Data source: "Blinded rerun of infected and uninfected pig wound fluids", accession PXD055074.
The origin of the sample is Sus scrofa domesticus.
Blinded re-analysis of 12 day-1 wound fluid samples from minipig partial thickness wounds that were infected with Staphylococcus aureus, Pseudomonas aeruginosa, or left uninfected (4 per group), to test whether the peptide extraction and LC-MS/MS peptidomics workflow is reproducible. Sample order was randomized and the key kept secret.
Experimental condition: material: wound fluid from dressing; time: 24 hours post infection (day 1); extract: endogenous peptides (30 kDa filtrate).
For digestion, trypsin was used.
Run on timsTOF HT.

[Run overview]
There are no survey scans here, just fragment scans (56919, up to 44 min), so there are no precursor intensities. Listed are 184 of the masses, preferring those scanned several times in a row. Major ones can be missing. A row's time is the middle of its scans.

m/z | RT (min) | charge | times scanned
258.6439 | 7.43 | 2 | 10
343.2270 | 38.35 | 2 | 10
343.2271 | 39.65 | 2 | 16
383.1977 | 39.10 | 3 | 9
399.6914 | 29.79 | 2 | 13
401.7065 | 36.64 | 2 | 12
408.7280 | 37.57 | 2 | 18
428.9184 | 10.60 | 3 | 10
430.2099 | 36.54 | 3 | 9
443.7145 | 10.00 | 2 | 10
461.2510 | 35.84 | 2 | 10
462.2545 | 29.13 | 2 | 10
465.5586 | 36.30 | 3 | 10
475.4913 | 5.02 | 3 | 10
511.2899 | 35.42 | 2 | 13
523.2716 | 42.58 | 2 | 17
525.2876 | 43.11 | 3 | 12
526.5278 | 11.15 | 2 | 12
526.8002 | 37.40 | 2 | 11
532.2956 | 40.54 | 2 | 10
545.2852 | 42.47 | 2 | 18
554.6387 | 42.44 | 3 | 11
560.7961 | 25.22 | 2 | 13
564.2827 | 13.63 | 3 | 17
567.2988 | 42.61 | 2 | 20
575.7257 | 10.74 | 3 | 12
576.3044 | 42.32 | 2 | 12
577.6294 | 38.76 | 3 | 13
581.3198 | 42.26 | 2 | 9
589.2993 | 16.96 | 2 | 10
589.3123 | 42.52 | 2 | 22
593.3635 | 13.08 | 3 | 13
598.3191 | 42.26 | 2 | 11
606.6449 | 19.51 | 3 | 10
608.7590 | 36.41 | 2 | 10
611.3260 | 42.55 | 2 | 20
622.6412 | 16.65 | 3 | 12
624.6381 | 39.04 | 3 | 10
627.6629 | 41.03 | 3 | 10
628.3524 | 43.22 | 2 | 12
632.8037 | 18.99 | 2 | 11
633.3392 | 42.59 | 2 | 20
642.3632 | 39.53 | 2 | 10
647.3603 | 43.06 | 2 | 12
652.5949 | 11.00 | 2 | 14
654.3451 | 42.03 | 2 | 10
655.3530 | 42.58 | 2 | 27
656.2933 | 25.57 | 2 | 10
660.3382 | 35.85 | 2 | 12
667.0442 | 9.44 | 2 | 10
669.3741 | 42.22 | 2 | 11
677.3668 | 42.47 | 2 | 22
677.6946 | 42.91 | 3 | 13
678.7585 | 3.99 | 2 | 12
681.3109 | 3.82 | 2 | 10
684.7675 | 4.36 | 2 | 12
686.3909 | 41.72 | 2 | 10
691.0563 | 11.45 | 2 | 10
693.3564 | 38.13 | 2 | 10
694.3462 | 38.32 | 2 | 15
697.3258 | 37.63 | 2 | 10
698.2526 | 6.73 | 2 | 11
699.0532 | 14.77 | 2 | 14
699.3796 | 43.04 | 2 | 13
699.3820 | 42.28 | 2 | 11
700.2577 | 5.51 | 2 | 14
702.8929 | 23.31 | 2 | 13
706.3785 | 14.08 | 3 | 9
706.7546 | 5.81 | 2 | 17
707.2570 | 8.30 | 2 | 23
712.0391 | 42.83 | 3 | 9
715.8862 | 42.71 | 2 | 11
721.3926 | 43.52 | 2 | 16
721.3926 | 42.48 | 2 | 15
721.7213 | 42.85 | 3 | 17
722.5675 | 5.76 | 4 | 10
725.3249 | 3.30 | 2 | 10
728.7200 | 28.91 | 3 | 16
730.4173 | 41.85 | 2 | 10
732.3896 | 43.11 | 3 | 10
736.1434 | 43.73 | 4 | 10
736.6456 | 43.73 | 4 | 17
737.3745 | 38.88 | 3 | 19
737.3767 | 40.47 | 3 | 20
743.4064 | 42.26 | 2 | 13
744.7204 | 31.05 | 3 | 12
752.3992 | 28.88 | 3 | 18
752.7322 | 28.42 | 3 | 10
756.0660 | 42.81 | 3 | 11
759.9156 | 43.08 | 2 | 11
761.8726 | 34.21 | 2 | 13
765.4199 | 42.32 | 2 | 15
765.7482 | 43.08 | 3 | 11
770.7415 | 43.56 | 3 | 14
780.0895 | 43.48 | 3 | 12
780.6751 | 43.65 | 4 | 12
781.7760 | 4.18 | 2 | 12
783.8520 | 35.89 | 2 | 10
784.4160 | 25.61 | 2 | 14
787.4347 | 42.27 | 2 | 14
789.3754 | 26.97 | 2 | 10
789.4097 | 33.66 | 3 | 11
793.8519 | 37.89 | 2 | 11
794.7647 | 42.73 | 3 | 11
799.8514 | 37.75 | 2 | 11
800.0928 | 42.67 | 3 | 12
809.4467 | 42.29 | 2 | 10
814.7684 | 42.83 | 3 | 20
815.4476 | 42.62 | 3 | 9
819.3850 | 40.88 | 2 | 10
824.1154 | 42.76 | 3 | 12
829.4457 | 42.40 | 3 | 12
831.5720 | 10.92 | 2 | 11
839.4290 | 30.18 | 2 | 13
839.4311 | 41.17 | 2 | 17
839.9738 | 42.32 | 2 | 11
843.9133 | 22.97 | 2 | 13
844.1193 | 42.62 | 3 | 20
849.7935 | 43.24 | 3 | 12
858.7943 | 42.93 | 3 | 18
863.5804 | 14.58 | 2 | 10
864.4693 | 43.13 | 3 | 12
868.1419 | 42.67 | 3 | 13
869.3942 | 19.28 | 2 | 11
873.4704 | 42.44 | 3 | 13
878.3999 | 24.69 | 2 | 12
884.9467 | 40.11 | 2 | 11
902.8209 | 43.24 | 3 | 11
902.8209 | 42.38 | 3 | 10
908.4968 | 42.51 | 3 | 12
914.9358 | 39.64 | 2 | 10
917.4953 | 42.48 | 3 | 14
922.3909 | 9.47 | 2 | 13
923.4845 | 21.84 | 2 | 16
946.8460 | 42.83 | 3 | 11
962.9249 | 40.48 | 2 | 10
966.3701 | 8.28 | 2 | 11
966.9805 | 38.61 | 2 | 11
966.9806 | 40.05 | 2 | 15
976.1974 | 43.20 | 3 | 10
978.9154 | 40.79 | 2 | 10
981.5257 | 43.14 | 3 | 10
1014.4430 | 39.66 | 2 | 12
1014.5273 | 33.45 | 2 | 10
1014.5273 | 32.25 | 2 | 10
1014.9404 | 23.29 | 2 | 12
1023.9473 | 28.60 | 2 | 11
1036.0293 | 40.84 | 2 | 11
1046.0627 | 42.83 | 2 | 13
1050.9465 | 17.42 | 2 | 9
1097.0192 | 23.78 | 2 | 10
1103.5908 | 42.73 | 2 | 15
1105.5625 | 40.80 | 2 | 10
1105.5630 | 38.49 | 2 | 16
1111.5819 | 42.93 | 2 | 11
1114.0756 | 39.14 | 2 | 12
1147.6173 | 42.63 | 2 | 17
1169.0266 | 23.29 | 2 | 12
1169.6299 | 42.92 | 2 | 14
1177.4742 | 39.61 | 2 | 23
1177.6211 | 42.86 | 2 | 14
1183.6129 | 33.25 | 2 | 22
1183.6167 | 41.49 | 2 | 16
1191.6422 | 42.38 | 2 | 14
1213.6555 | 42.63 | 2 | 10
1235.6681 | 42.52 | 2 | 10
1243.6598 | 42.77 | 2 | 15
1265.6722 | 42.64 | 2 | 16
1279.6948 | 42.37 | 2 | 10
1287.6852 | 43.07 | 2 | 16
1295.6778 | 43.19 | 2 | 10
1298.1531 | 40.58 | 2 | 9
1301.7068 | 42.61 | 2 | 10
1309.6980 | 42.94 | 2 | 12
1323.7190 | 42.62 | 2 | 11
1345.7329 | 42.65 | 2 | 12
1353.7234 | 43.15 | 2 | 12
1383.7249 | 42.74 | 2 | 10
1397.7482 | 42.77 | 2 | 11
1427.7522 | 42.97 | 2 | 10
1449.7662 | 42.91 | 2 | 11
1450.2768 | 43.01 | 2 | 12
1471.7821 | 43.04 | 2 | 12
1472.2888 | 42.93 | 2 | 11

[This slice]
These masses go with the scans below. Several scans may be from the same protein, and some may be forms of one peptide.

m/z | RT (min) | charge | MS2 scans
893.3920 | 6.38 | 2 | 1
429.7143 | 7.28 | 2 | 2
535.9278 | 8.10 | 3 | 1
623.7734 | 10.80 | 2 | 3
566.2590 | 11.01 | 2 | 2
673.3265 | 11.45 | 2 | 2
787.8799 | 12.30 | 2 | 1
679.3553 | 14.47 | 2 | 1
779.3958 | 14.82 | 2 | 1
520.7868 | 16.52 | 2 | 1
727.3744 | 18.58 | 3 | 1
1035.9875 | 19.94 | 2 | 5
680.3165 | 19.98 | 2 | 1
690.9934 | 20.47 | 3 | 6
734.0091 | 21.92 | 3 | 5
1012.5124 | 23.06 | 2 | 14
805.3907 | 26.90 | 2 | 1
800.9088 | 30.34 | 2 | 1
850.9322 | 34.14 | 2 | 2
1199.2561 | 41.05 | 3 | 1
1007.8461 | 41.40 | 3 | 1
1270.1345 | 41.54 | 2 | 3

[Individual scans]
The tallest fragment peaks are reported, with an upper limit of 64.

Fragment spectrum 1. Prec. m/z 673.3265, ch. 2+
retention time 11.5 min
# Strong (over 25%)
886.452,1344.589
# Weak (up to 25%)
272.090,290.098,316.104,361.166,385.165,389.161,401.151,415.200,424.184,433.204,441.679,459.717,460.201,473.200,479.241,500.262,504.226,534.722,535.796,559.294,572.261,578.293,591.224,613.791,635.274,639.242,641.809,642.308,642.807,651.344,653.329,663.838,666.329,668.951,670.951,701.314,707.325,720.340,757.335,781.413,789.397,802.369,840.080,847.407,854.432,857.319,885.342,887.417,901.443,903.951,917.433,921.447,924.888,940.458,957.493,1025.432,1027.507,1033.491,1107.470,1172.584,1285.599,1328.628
Match: SSDVAPPETDISK (favoured)
Protein: 15 kDa protein B-like (LOC100736951, A0A4X1T4B8), if the peptide is right
Peak annotations: y8 (886.45), y9 (957.49), y7 (789.40), b5 (460.20), b4 (389.16), y9-NH3 (940.46), b3-H2O (272.09), b3 (290.10), y9(2+) (479.24)

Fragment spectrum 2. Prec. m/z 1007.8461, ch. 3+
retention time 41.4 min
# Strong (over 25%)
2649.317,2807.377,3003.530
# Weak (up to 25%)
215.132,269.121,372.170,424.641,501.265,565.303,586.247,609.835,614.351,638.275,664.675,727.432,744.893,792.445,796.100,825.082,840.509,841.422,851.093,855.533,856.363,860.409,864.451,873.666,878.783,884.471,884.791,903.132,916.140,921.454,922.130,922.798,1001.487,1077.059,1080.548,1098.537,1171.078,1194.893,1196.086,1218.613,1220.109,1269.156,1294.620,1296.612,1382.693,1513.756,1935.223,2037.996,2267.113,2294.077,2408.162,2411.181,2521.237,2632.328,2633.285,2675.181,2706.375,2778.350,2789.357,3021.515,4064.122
Match: EEIPPADLSDQVPDTESETKILLQGTPV (probable)
Protein: Complement C3 (C3, P01025)
Peak annotations: b26 (2807.38), b24 (2649.32), b26-H2O (2789.36), b24-NH3 (2632.33), b22 (2408.16), b23 (2521.24), b12 (1294.62), y5 (501.27), y6 (614.35), prec (3021.52), y25-NH3 (2633.29), y16(2+) (864.45), b25 (2706.38), y8 (840.51), y7 (727.43), y23-NH3(2+) (1220.11), b22-NH3(2+) (1196.09), b3 (372.17)

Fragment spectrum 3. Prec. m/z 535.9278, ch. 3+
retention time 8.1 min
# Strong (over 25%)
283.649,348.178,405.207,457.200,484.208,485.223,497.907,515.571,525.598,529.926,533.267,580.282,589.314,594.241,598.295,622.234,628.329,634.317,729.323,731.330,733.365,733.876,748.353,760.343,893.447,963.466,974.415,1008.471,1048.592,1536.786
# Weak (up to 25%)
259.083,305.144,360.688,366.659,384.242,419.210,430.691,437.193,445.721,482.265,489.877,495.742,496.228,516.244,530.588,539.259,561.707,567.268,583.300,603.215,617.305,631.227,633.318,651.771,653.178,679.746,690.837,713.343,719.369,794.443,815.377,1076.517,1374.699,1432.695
Match: TM[Oxidation]HVLPYNTQGNSK (probable)
Protein: Complement C3 (C3, P01025)
Peak annotations: y9 (1008.47), b6(2+) (348.18), y4 (405.21), y7 (748.35), y6 (634.32), y7-NH3 (731.33), y5 (533.27), b5-H2O (580.28), b5 (598.30), b4 (485.22), prec-H2O(3+) (529.93), y9-NH3(2+) (496.23), y5-NH3 (516.24), y9-H2O(2+) (495.74)

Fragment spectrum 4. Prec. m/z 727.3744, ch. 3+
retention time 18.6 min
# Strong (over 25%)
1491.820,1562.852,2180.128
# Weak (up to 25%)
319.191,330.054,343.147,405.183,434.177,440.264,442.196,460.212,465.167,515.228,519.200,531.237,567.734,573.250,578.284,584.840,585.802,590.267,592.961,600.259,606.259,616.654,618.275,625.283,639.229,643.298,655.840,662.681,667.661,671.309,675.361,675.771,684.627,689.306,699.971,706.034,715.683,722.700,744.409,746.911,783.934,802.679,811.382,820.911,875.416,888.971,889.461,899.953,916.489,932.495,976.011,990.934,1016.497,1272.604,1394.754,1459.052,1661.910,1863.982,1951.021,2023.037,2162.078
Match: SAASSDVAPPETDISKLPPAAR (probable)
Protein: 15 kDa protein B-like (LOC100736951, A0A4X1T4B8)
Peak annotations: y14 (1491.82), y15 (1562.85), prec (2180.13), b8 (689.31), y18 (1863.98), b7 (618.28), y19 (1951.02), y19(2+) (976.01), y16 (1661.91), y17(2+) (888.97), y18(2+) (932.50), y13 (1394.75), b6 (519.20), y11(2+) (584.84), b7-H2O (600.26), b8-H2O (671.31), b18-NH3(2+) (875.42), internal PETDIS (643.30)

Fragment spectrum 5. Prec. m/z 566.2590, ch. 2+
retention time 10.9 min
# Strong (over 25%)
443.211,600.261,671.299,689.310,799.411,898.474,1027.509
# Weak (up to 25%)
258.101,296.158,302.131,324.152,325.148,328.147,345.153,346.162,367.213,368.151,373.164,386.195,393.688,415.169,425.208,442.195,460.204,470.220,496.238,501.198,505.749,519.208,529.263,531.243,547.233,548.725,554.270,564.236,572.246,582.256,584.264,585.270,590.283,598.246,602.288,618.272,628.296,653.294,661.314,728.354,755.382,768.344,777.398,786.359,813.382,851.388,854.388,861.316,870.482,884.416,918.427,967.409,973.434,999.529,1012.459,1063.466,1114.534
Against scan 4, this peptide measures about 1048.60 Da lighter. The peaks in common include scan 4's b6, b7 and b8. Shifted by that mass: that scan's y13 to 346.16 (y3 here), y14 to 443.21 (y4 here).
Match: SAASSDVAPPET (secure)
Protein: 15 kDa protein B-like (LOC100736951, A0A4X1T4B8)
Peak annotations: y4 (443.21), b8 (689.31), b8-H2O (671.30), b7-H2O (600.26), y3 (346.16), b6 (519.21), b6-H2O (501.20), b7 (618.27), a8 (661.31), b9 (786.36), y7 (728.35), b9-H2O (768.34), y9-H2O (884.42), y5-H2O (496.24), y10 (973.43), y4-H2O (425.21), b11 (1012.46), y3-H2O (328.15)

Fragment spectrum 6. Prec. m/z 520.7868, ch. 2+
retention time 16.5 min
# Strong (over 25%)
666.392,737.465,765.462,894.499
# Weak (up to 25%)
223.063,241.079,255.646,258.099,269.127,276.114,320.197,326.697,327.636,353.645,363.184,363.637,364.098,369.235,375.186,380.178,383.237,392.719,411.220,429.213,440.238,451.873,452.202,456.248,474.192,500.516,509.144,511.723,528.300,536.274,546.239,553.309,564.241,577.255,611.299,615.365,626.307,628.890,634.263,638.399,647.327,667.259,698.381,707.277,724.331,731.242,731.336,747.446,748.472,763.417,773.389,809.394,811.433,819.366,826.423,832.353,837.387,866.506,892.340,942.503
Match: ERLGPLVEQ (probable)
Protein: Apolipoprotein E (APOE, P18650)
Peak annotations: b7 (765.46), b6 (666.39), a7 (737.47), b8 (894.50), a6 (638.40), a8 (866.51), y2 (276.11), b2-NH3 (269.13), b7(2+) (383.24), b5 (553.31), y3 (375.19), b4 (456.25), b7-H2O (747.45), b5-NH3 (536.27)

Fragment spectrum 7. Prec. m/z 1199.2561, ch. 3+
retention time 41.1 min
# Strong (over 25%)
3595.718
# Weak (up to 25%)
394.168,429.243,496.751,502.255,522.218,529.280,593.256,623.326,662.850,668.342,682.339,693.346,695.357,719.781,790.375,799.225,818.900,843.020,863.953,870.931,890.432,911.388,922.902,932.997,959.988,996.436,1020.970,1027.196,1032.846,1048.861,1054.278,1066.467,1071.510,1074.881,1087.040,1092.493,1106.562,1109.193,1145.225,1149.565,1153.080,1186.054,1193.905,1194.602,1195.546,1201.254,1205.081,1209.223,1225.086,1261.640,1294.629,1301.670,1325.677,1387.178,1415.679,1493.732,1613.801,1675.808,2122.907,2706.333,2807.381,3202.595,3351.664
Compared with scan 2, the neutral mass is about 574.23 Da heavier. Shared peaks include scan 2's b12, b25 and b26. Moved by the same mass: that scan's y7 to 1301.67 (y12 here).
Match: EEIPPADLSDQVPDTESETKILLQGTPVAQM[Oxidation]VE (probable)
Protein: Complement C3 (C3, P01025)
Peak annotations: b30 (3202.60), b26 (2807.38), y5 (593.26), y3 (394.17), b25 (2706.33), y12 (1301.67), y4 (522.22), b12 (1294.63), y8 (890.43), b28-NH3(2+) (1493.73), b11 (1195.55)

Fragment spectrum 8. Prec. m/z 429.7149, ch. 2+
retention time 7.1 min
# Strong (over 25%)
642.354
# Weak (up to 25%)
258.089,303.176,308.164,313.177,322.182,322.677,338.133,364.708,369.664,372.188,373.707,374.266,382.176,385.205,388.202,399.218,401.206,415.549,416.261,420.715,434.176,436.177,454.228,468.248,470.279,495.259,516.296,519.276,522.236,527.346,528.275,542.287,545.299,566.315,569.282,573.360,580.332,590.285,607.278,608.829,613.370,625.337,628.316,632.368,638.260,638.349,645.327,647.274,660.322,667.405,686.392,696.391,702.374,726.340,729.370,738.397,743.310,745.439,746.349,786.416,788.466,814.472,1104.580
Match: DTPELQR (favoured) / DTPEIQR (outside chance)
Protein: LIM and SH3 domain protein 1 (LASP1, A0A8D0Z2X0)
Peak annotations (first sequence): y5 (642.35), y4 (545.30), y3 (416.26), y4-NH3 (528.28), y5-NH3 (625.34), prec-H2O(2+) (420.72), y2 (303.18), internal PELQ (468.25)

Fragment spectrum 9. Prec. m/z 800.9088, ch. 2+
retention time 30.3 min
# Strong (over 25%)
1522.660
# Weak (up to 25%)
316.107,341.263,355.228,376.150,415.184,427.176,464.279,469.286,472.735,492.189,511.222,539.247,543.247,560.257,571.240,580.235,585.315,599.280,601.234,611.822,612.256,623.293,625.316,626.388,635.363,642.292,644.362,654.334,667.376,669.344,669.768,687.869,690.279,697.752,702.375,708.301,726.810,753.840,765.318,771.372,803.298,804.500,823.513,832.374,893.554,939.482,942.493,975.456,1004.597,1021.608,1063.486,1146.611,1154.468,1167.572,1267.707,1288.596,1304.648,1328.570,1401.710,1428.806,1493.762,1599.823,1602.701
Match: ILLQGTPVAQM[Oxidation]VEDA (favoured)
Protein: Complement C3 (C3, P01025), if the peptide is right
Peak annotations: b6 (626.39), b12 (1267.71), b14-H2O (1493.76), b10 (1021.61), y9 (975.46), y5 (580.24), y6-H2O (690.28), b8-H2O (804.50), y6 (708.30), y4-H2O (415.18), b10-NH3 (1004.60), b9 (893.55)

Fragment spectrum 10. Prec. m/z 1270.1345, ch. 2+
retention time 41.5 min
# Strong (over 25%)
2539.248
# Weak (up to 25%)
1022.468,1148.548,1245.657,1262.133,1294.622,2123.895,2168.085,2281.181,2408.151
Match: EEIPPADLSDQVPDTESETKILL (uncertain)
Protein: Complement C3 (C3, P01025), if the peptide is right
Peak annotations: y20 (2168.09), b22 (2408.15), y21 (2281.18), b12 (1294.62), y11 (1245.66)

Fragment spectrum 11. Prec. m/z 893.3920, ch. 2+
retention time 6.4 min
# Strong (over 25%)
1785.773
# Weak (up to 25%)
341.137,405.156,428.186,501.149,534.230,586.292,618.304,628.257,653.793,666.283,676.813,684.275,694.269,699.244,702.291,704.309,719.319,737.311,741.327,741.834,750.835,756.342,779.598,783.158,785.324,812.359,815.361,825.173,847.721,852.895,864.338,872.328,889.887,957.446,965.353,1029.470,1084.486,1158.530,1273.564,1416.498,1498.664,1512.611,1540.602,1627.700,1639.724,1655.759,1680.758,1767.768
Match: GTEPQDEAKQPAEEEQ (secure)
Protein: Ran-specific GTPase-activating protein (A0A8D1A261)
Peak annotations: prec (1785.77), y13 (1498.66), b15 (1639.72), b10 (1084.49), y6 (702.29), y14 (1627.70), y11 (1273.56), y6-H2O (684.28), b6 (628.26), b10-NH3(2+) (534.23), y10 (1158.53), y3 (405.16), y13-NH3(2+) (741.33), y9 (1029.47)

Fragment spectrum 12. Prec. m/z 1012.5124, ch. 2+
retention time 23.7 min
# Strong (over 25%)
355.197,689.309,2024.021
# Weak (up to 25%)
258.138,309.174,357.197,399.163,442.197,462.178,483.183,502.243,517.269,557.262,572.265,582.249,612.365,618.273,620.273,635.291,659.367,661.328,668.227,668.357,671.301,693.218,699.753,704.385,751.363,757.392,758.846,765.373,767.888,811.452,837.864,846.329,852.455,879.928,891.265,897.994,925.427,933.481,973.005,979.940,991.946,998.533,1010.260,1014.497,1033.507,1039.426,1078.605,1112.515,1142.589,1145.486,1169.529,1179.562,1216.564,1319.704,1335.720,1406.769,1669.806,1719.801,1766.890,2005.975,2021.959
Relative to scan 4, the neutral mass is about 156.09 Da lighter. The peaks in common include that scan's b7 and b8. Shifted by that mass: that scan's y14 to 1335.72 (y13 here), y15 to 1406.77 (y14 here).
Match: SAASSDVAPPETDISKLPPAA (favoured)
Protein: 15 kDa protein B-like (LOC100736951, A0A4X1T4B8), if the peptide is right
Peak annotations: prec (2024.02), y4 (355.20), b8 (689.31), b7 (618.27), b18 (1766.89), y13 (1335.72), b8-H2O (671.30), y13(2+) (668.36), y19(2+) (933.48), y14 (1406.77), y13-H2O(2+) (659.37), b17 (1669.81)

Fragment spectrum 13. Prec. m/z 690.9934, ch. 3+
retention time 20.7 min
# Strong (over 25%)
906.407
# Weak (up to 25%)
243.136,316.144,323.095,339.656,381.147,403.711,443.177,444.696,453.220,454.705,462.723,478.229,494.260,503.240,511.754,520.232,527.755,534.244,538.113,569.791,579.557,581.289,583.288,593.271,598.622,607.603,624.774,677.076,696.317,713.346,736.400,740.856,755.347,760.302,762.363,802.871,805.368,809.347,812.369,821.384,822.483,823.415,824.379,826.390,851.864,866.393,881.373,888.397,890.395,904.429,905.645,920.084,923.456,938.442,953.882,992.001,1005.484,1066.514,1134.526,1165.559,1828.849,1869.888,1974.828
Match: EIPPADLSDQVPDTESETK (secure)
Protein: Complement C3 (C3, P01025)
Peak annotations: y8 (906.41), y17 (1828.85), b10 (1066.51), y8-H2O (888.40), y7 (809.35), b8 (823.42), y16(2+) (866.39), b7 (736.40), y9 (1005.48), b2 (243.14), y11(2+) (624.77), y9(2+) (503.24), y8-H2O(2+) (444.70), b11 (1165.56), internal PPADLS (581.29), internal PPADL (494.26), y5 (593.27), internal PDTE (443.18), b9 (938.44)

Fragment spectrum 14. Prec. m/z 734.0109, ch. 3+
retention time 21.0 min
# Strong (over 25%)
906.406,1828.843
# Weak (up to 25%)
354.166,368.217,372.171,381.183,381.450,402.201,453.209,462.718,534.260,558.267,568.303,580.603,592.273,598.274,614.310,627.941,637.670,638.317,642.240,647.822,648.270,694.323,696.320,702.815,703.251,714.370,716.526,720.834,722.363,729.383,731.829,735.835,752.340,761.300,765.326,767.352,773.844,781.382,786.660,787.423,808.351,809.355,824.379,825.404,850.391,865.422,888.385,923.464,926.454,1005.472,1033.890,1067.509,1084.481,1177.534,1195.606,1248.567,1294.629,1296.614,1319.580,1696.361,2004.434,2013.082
Compared with scan 13, this peptide measures about 129.05 Da heavier. The peaks in common include that scan's y7, y8, y9 and y17. Shifted by that mass: that scan's b9 to 1067.51 (b10 here), b11 to 1294.63 (b12 here).
Match: EEIPPADLSDQVPDTESETK (probable)
Protein: Complement C3 (C3, P01025)
Peak annotations: y8 (906.41), y17 (1828.84), b3 (372.17), y7 (809.36), b8 (865.42), b7 (752.34), b11-H2O (1177.53), y9 (1005.47), y11 (1248.57), y6 (694.32), b10 (1067.51), y10-H2O(2+) (558.27), y14-NH3(2+) (773.84), y8-H2O (888.39), b12 (1294.63), b3-H2O (354.17)

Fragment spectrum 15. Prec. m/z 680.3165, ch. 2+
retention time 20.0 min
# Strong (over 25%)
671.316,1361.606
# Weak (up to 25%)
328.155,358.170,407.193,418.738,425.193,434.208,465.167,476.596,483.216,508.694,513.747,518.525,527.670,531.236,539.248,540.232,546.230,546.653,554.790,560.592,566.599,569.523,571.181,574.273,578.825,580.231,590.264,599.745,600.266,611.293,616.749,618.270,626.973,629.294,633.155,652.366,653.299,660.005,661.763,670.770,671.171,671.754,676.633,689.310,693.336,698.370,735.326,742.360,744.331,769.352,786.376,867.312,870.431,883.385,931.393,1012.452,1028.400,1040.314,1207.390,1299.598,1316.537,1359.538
Against scan 5, the neutral mass is about 228.12 Da heavier. Shared peaks include that scan's b7, b8, b9 and b11. Shifted by that mass: that scan's y3 to 574.27 (y5 here), y4 to 671.32 (y6 here).
Match: SAASSDVAPPETDI (favoured)
Protein: 15 kDa protein B-like (LOC100736951, A0A4X1T4B8), if the peptide is right
Peak annotations: y6 (671.32), internal PPETD (540.23), b8 (689.31), y7 (742.36), b11 (1012.45), b7 (618.27), b7-H2O (600.27), y5 (574.27), b9 (786.38)

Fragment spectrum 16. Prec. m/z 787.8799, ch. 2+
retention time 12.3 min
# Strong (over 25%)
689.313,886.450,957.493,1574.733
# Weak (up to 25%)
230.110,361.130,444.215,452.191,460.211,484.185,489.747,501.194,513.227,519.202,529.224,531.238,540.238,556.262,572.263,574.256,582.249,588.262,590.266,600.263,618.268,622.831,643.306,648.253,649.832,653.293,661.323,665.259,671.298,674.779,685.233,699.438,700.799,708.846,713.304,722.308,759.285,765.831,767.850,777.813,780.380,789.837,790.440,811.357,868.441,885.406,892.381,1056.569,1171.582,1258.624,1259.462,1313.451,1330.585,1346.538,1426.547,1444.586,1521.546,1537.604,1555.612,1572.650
Compared with scan 5, the neutral mass is about 443.24 Da heavier. The peaks in common include scan 5's b6, b7 and b8. Shifted by that mass: that scan's y4 to 886.45 (y8 here), y7 to 1171.58 (y11 here).
Match: SAASSDVAPPETDISK (probable)
Protein: 15 kDa protein B-like (LOC100736951, A0A4X1T4B8)
Peak annotations: y8 (886.45), y9 (957.49), b8 (689.31), b7 (618.27), b8-H2O (671.30), b6-H2O (501.19), b7-H2O (600.26), b6 (519.20), y11 (1171.58), y10 (1056.57), y14(2+) (708.85), y12 (1258.62), y8-H2O (868.44), b3 (230.11), internal PETDI (556.26)

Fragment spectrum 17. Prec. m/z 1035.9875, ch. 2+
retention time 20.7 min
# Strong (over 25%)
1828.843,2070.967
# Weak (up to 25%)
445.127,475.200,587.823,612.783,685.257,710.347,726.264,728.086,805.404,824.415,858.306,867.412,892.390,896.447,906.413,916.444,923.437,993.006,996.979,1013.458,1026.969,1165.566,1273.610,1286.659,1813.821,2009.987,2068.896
Match: not identified

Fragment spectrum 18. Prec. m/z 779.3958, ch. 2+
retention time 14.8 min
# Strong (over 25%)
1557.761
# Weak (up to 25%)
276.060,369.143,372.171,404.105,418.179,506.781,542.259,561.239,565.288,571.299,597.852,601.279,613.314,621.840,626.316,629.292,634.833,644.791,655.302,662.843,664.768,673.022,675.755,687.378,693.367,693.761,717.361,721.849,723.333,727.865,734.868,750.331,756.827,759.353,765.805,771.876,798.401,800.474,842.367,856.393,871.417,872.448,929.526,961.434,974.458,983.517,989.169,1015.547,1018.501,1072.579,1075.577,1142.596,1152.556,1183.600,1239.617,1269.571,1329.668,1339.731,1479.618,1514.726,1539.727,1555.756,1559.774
Match: VEEQGSQLRLQAEA (secure)
Protein: Apolipoprotein E (APOE, P18650)
Peak annotations: y12 (1329.67), y10 (1072.58), y6 (687.38), b13(2+) (734.87), b11(2+) (634.83), b8 (871.42), y7 (800.47), y11-NH3 (1183.60), b11-NH3(2+) (626.32), y9 (1015.55)

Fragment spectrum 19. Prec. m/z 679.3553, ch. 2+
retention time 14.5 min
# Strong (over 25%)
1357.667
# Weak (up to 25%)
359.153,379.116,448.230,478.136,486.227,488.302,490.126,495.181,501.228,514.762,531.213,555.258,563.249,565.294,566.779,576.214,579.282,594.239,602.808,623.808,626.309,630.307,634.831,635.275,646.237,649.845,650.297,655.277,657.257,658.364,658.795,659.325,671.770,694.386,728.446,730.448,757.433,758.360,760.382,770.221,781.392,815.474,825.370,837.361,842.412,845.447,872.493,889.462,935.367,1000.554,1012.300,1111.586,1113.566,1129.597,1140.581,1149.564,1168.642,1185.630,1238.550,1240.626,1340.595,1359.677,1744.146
Compared with scan 18, this peptide measures about 200.08 Da lighter. Recurring here: scan 18's b11(2+). Shifted by that mass: that scan's y9 to 815.47 (y7 here), y10 to 872.49 (y8 here), y12 to 1129.60 (y10 here).
Match: VEEQGSQLRLQA (secure)
Protein: Apolipoprotein E (APOE, P18650)
Peak annotations: y10(2+) (565.29), y6 (728.45), y9 (1000.55), y8 (872.49), y11-H2O (1240.63), y10-H2O (1111.59), y10 (1129.60), b11-NH3(2+) (626.31), y7 (815.47), b10 (1140.58), b11(2+) (634.83), b4 (486.23)

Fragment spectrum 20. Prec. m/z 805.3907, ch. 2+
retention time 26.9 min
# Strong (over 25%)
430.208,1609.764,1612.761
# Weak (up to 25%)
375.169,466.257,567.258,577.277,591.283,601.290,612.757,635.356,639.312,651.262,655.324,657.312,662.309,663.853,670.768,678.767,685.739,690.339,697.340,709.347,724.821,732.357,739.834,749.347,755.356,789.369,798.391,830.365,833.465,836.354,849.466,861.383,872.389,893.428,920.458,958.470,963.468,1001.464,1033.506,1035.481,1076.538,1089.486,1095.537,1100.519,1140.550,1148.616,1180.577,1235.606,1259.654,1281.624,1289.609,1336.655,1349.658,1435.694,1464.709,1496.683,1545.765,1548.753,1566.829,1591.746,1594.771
Match: IM[Oxidation]GGSLDAKGSFPWQ (secure)
Protein: Haptoglobin (HP, Q8SPS7)
Peak annotations: prec (1609.76), y3 (430.21), y8 (920.46), b12 (1180.58), b13(2+) (639.31), y11 (1235.61), y14 (1496.68), y13 (1349.66), y4 (577.28), y14-H2O(2+) (739.83), b11 (1033.51), b14(2+) (732.36), b4 (375.17), y9 (1035.48)

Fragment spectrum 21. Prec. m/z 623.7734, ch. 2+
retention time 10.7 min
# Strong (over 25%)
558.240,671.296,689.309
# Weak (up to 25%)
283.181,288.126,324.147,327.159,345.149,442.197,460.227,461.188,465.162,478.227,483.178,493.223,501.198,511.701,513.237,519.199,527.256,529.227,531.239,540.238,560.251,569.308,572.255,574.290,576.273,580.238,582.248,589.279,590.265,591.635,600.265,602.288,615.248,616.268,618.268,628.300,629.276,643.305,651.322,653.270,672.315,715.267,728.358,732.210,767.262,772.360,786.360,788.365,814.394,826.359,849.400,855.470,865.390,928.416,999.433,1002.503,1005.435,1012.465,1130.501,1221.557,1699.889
Relative to scan 5, the neutral mass is about 115.03 Da heavier. The peaks in common include scan 5's b6, b7, b8, b9 and b11. Shifted by that mass: that scan's y3 to 461.19 (y4 here), y4 to 558.24 (y5 here).
Match: SAASSDVAPPETD (probable)
Protein: 15 kDa protein B-like (LOC100736951, A0A4X1T4B8)
Peak annotations: y5 (558.24), b8 (689.31), b8-H2O (671.30), y6 (629.28), b7-H2O (600.27), b7 (618.27), b6 (519.20), b11 (1012.47), y4 (461.19), b6-H2O (501.20), b9 (786.36), y10-H2O (999.43)

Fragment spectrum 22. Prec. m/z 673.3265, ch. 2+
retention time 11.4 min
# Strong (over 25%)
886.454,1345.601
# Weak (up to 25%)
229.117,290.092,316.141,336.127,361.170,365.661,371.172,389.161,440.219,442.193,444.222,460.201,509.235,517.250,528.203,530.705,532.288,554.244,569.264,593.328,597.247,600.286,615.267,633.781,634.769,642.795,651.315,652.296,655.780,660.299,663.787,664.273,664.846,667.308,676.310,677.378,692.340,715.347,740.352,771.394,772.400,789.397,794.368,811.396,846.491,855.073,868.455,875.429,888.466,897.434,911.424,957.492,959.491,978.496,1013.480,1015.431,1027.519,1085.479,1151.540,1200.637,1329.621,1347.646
Compared with scan 16, the neutral mass is about 229.11 Da lighter. Recurring here: that scan's y8 and y9. Moved by the same mass: that scan's b7 to 389.16 (b4 here), b8 to 460.20 (b5 here).
Match: SSDVAPPETDISK (favoured)
Protein: 15 kDa protein B-like (LOC100736951, A0A4X1T4B8), if the peptide is right
Peak annotations: y8 (886.45), a4 (361.17), y9 (957.49), y8-H2O (868.46), y7 (789.40), b5-H2O (442.19), b5 (460.20), b4 (389.16), y6 (692.34), y7-H2O (771.39)

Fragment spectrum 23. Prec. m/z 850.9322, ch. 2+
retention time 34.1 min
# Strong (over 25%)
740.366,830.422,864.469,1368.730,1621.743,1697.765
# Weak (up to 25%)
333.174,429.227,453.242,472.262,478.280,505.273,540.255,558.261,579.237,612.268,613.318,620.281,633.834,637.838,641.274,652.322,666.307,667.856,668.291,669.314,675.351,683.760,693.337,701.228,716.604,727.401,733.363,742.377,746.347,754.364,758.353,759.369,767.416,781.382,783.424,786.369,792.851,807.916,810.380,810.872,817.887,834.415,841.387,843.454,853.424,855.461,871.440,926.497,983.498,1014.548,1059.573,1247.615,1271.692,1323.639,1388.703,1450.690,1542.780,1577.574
Match: SVELEEALPLTTAEGAA (probable)
Protein: H1.10 linker histone (H1-10, A0A4X1TWR8)
Peak annotations: y9 (830.42), b6-H2O (669.31), b8-H2O (853.42), b8 (871.44), b7 (758.35), y11 (1014.55), y7 (620.28), b4 (429.23), internal PLTTAE (613.32), y8 (733.36)

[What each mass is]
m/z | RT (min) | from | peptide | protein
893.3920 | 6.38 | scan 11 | GTEPQDEAKQPAEEEQ | Ran-specific GTPase-activating protein (A0A8D1A261)
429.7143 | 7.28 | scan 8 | DTPELQR (I or L uncertain) | LASP1
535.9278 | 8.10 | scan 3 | TM[Oxidation]HVLPYNTQGNSK | C3
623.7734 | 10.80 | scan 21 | SAASSDVAPPETD | 15 kDa protein B-like (A0A4X1T4B8)
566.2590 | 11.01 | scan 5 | SAASSDVAPPET | 15 kDa protein B-like (A0A4X1T4B8)
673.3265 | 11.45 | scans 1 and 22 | SSDVAPPETDISK (uncertain) | 15 kDa protein B-like (A0A4X1T4B8), if the peptide is right
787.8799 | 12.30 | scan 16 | SAASSDVAPPETDISK | 15 kDa protein B-like (A0A4X1T4B8)
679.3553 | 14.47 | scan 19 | VEEQGSQLRLQA | APOE
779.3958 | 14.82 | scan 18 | VEEQGSQLRLQAEA | APOE
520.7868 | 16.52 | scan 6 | ERLGPLVEQ | APOE
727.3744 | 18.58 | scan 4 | SAASSDVAPPETDISKLPPAAR | 15 kDa protein B-like (A0A4X1T4B8)
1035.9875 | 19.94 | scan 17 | not assigned | -
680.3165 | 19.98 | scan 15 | SAASSDVAPPETDI (uncertain) | 15 kDa protein B-like (A0A4X1T4B8), if the peptide is right
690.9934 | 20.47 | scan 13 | EIPPADLSDQVPDTESETK | C3
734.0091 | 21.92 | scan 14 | EEIPPADLSDQVPDTESETK | C3
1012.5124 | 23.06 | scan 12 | SAASSDVAPPETDISKLPPAA (uncertain) | 15 kDa protein B-like (A0A4X1T4B8), if the peptide is right
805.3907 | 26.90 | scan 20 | IM[Oxidation]GGSLDAKGSFPWQ | HP
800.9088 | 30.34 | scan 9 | ILLQGTPVAQM[Oxidation]VEDA (uncertain) | C3, if the peptide is right
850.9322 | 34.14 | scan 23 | SVELEEALPLTTAEGAA | H1-10
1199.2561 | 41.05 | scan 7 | EEIPPADLSDQVPDTESETKILLQGTPVAQM[Oxidation]VE | C3
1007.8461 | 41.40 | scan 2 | EEIPPADLSDQVPDTESETKILLQGTPV | C3
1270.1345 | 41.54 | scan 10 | EEIPPADLSDQVPDTESETKILL (uncertain) | C3, if the peptide is right

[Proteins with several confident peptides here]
- Scans 2, 3, 7, 13 and 14: 5 peptides of Complement C3 (C3, P01025). These scans cover residues 438-451 and 958-990 of its 1661 residues. Scans 9 and 10 may belong here too.
- Scans 4, 5, 16 and 21: 4 peptides of 15 kDa protein B-like (LOC100736951, A0A4X1T4B8). These scans cover residues 138-159 of its 177 residues. Scans 1, 12, 15 and 22 may belong here too.
- Scans 6, 18 and 19: 3 peptides of Apolipoprotein E (APOE, P18650). These scans cover residues 196-204 and 260-273 of its 317 residues.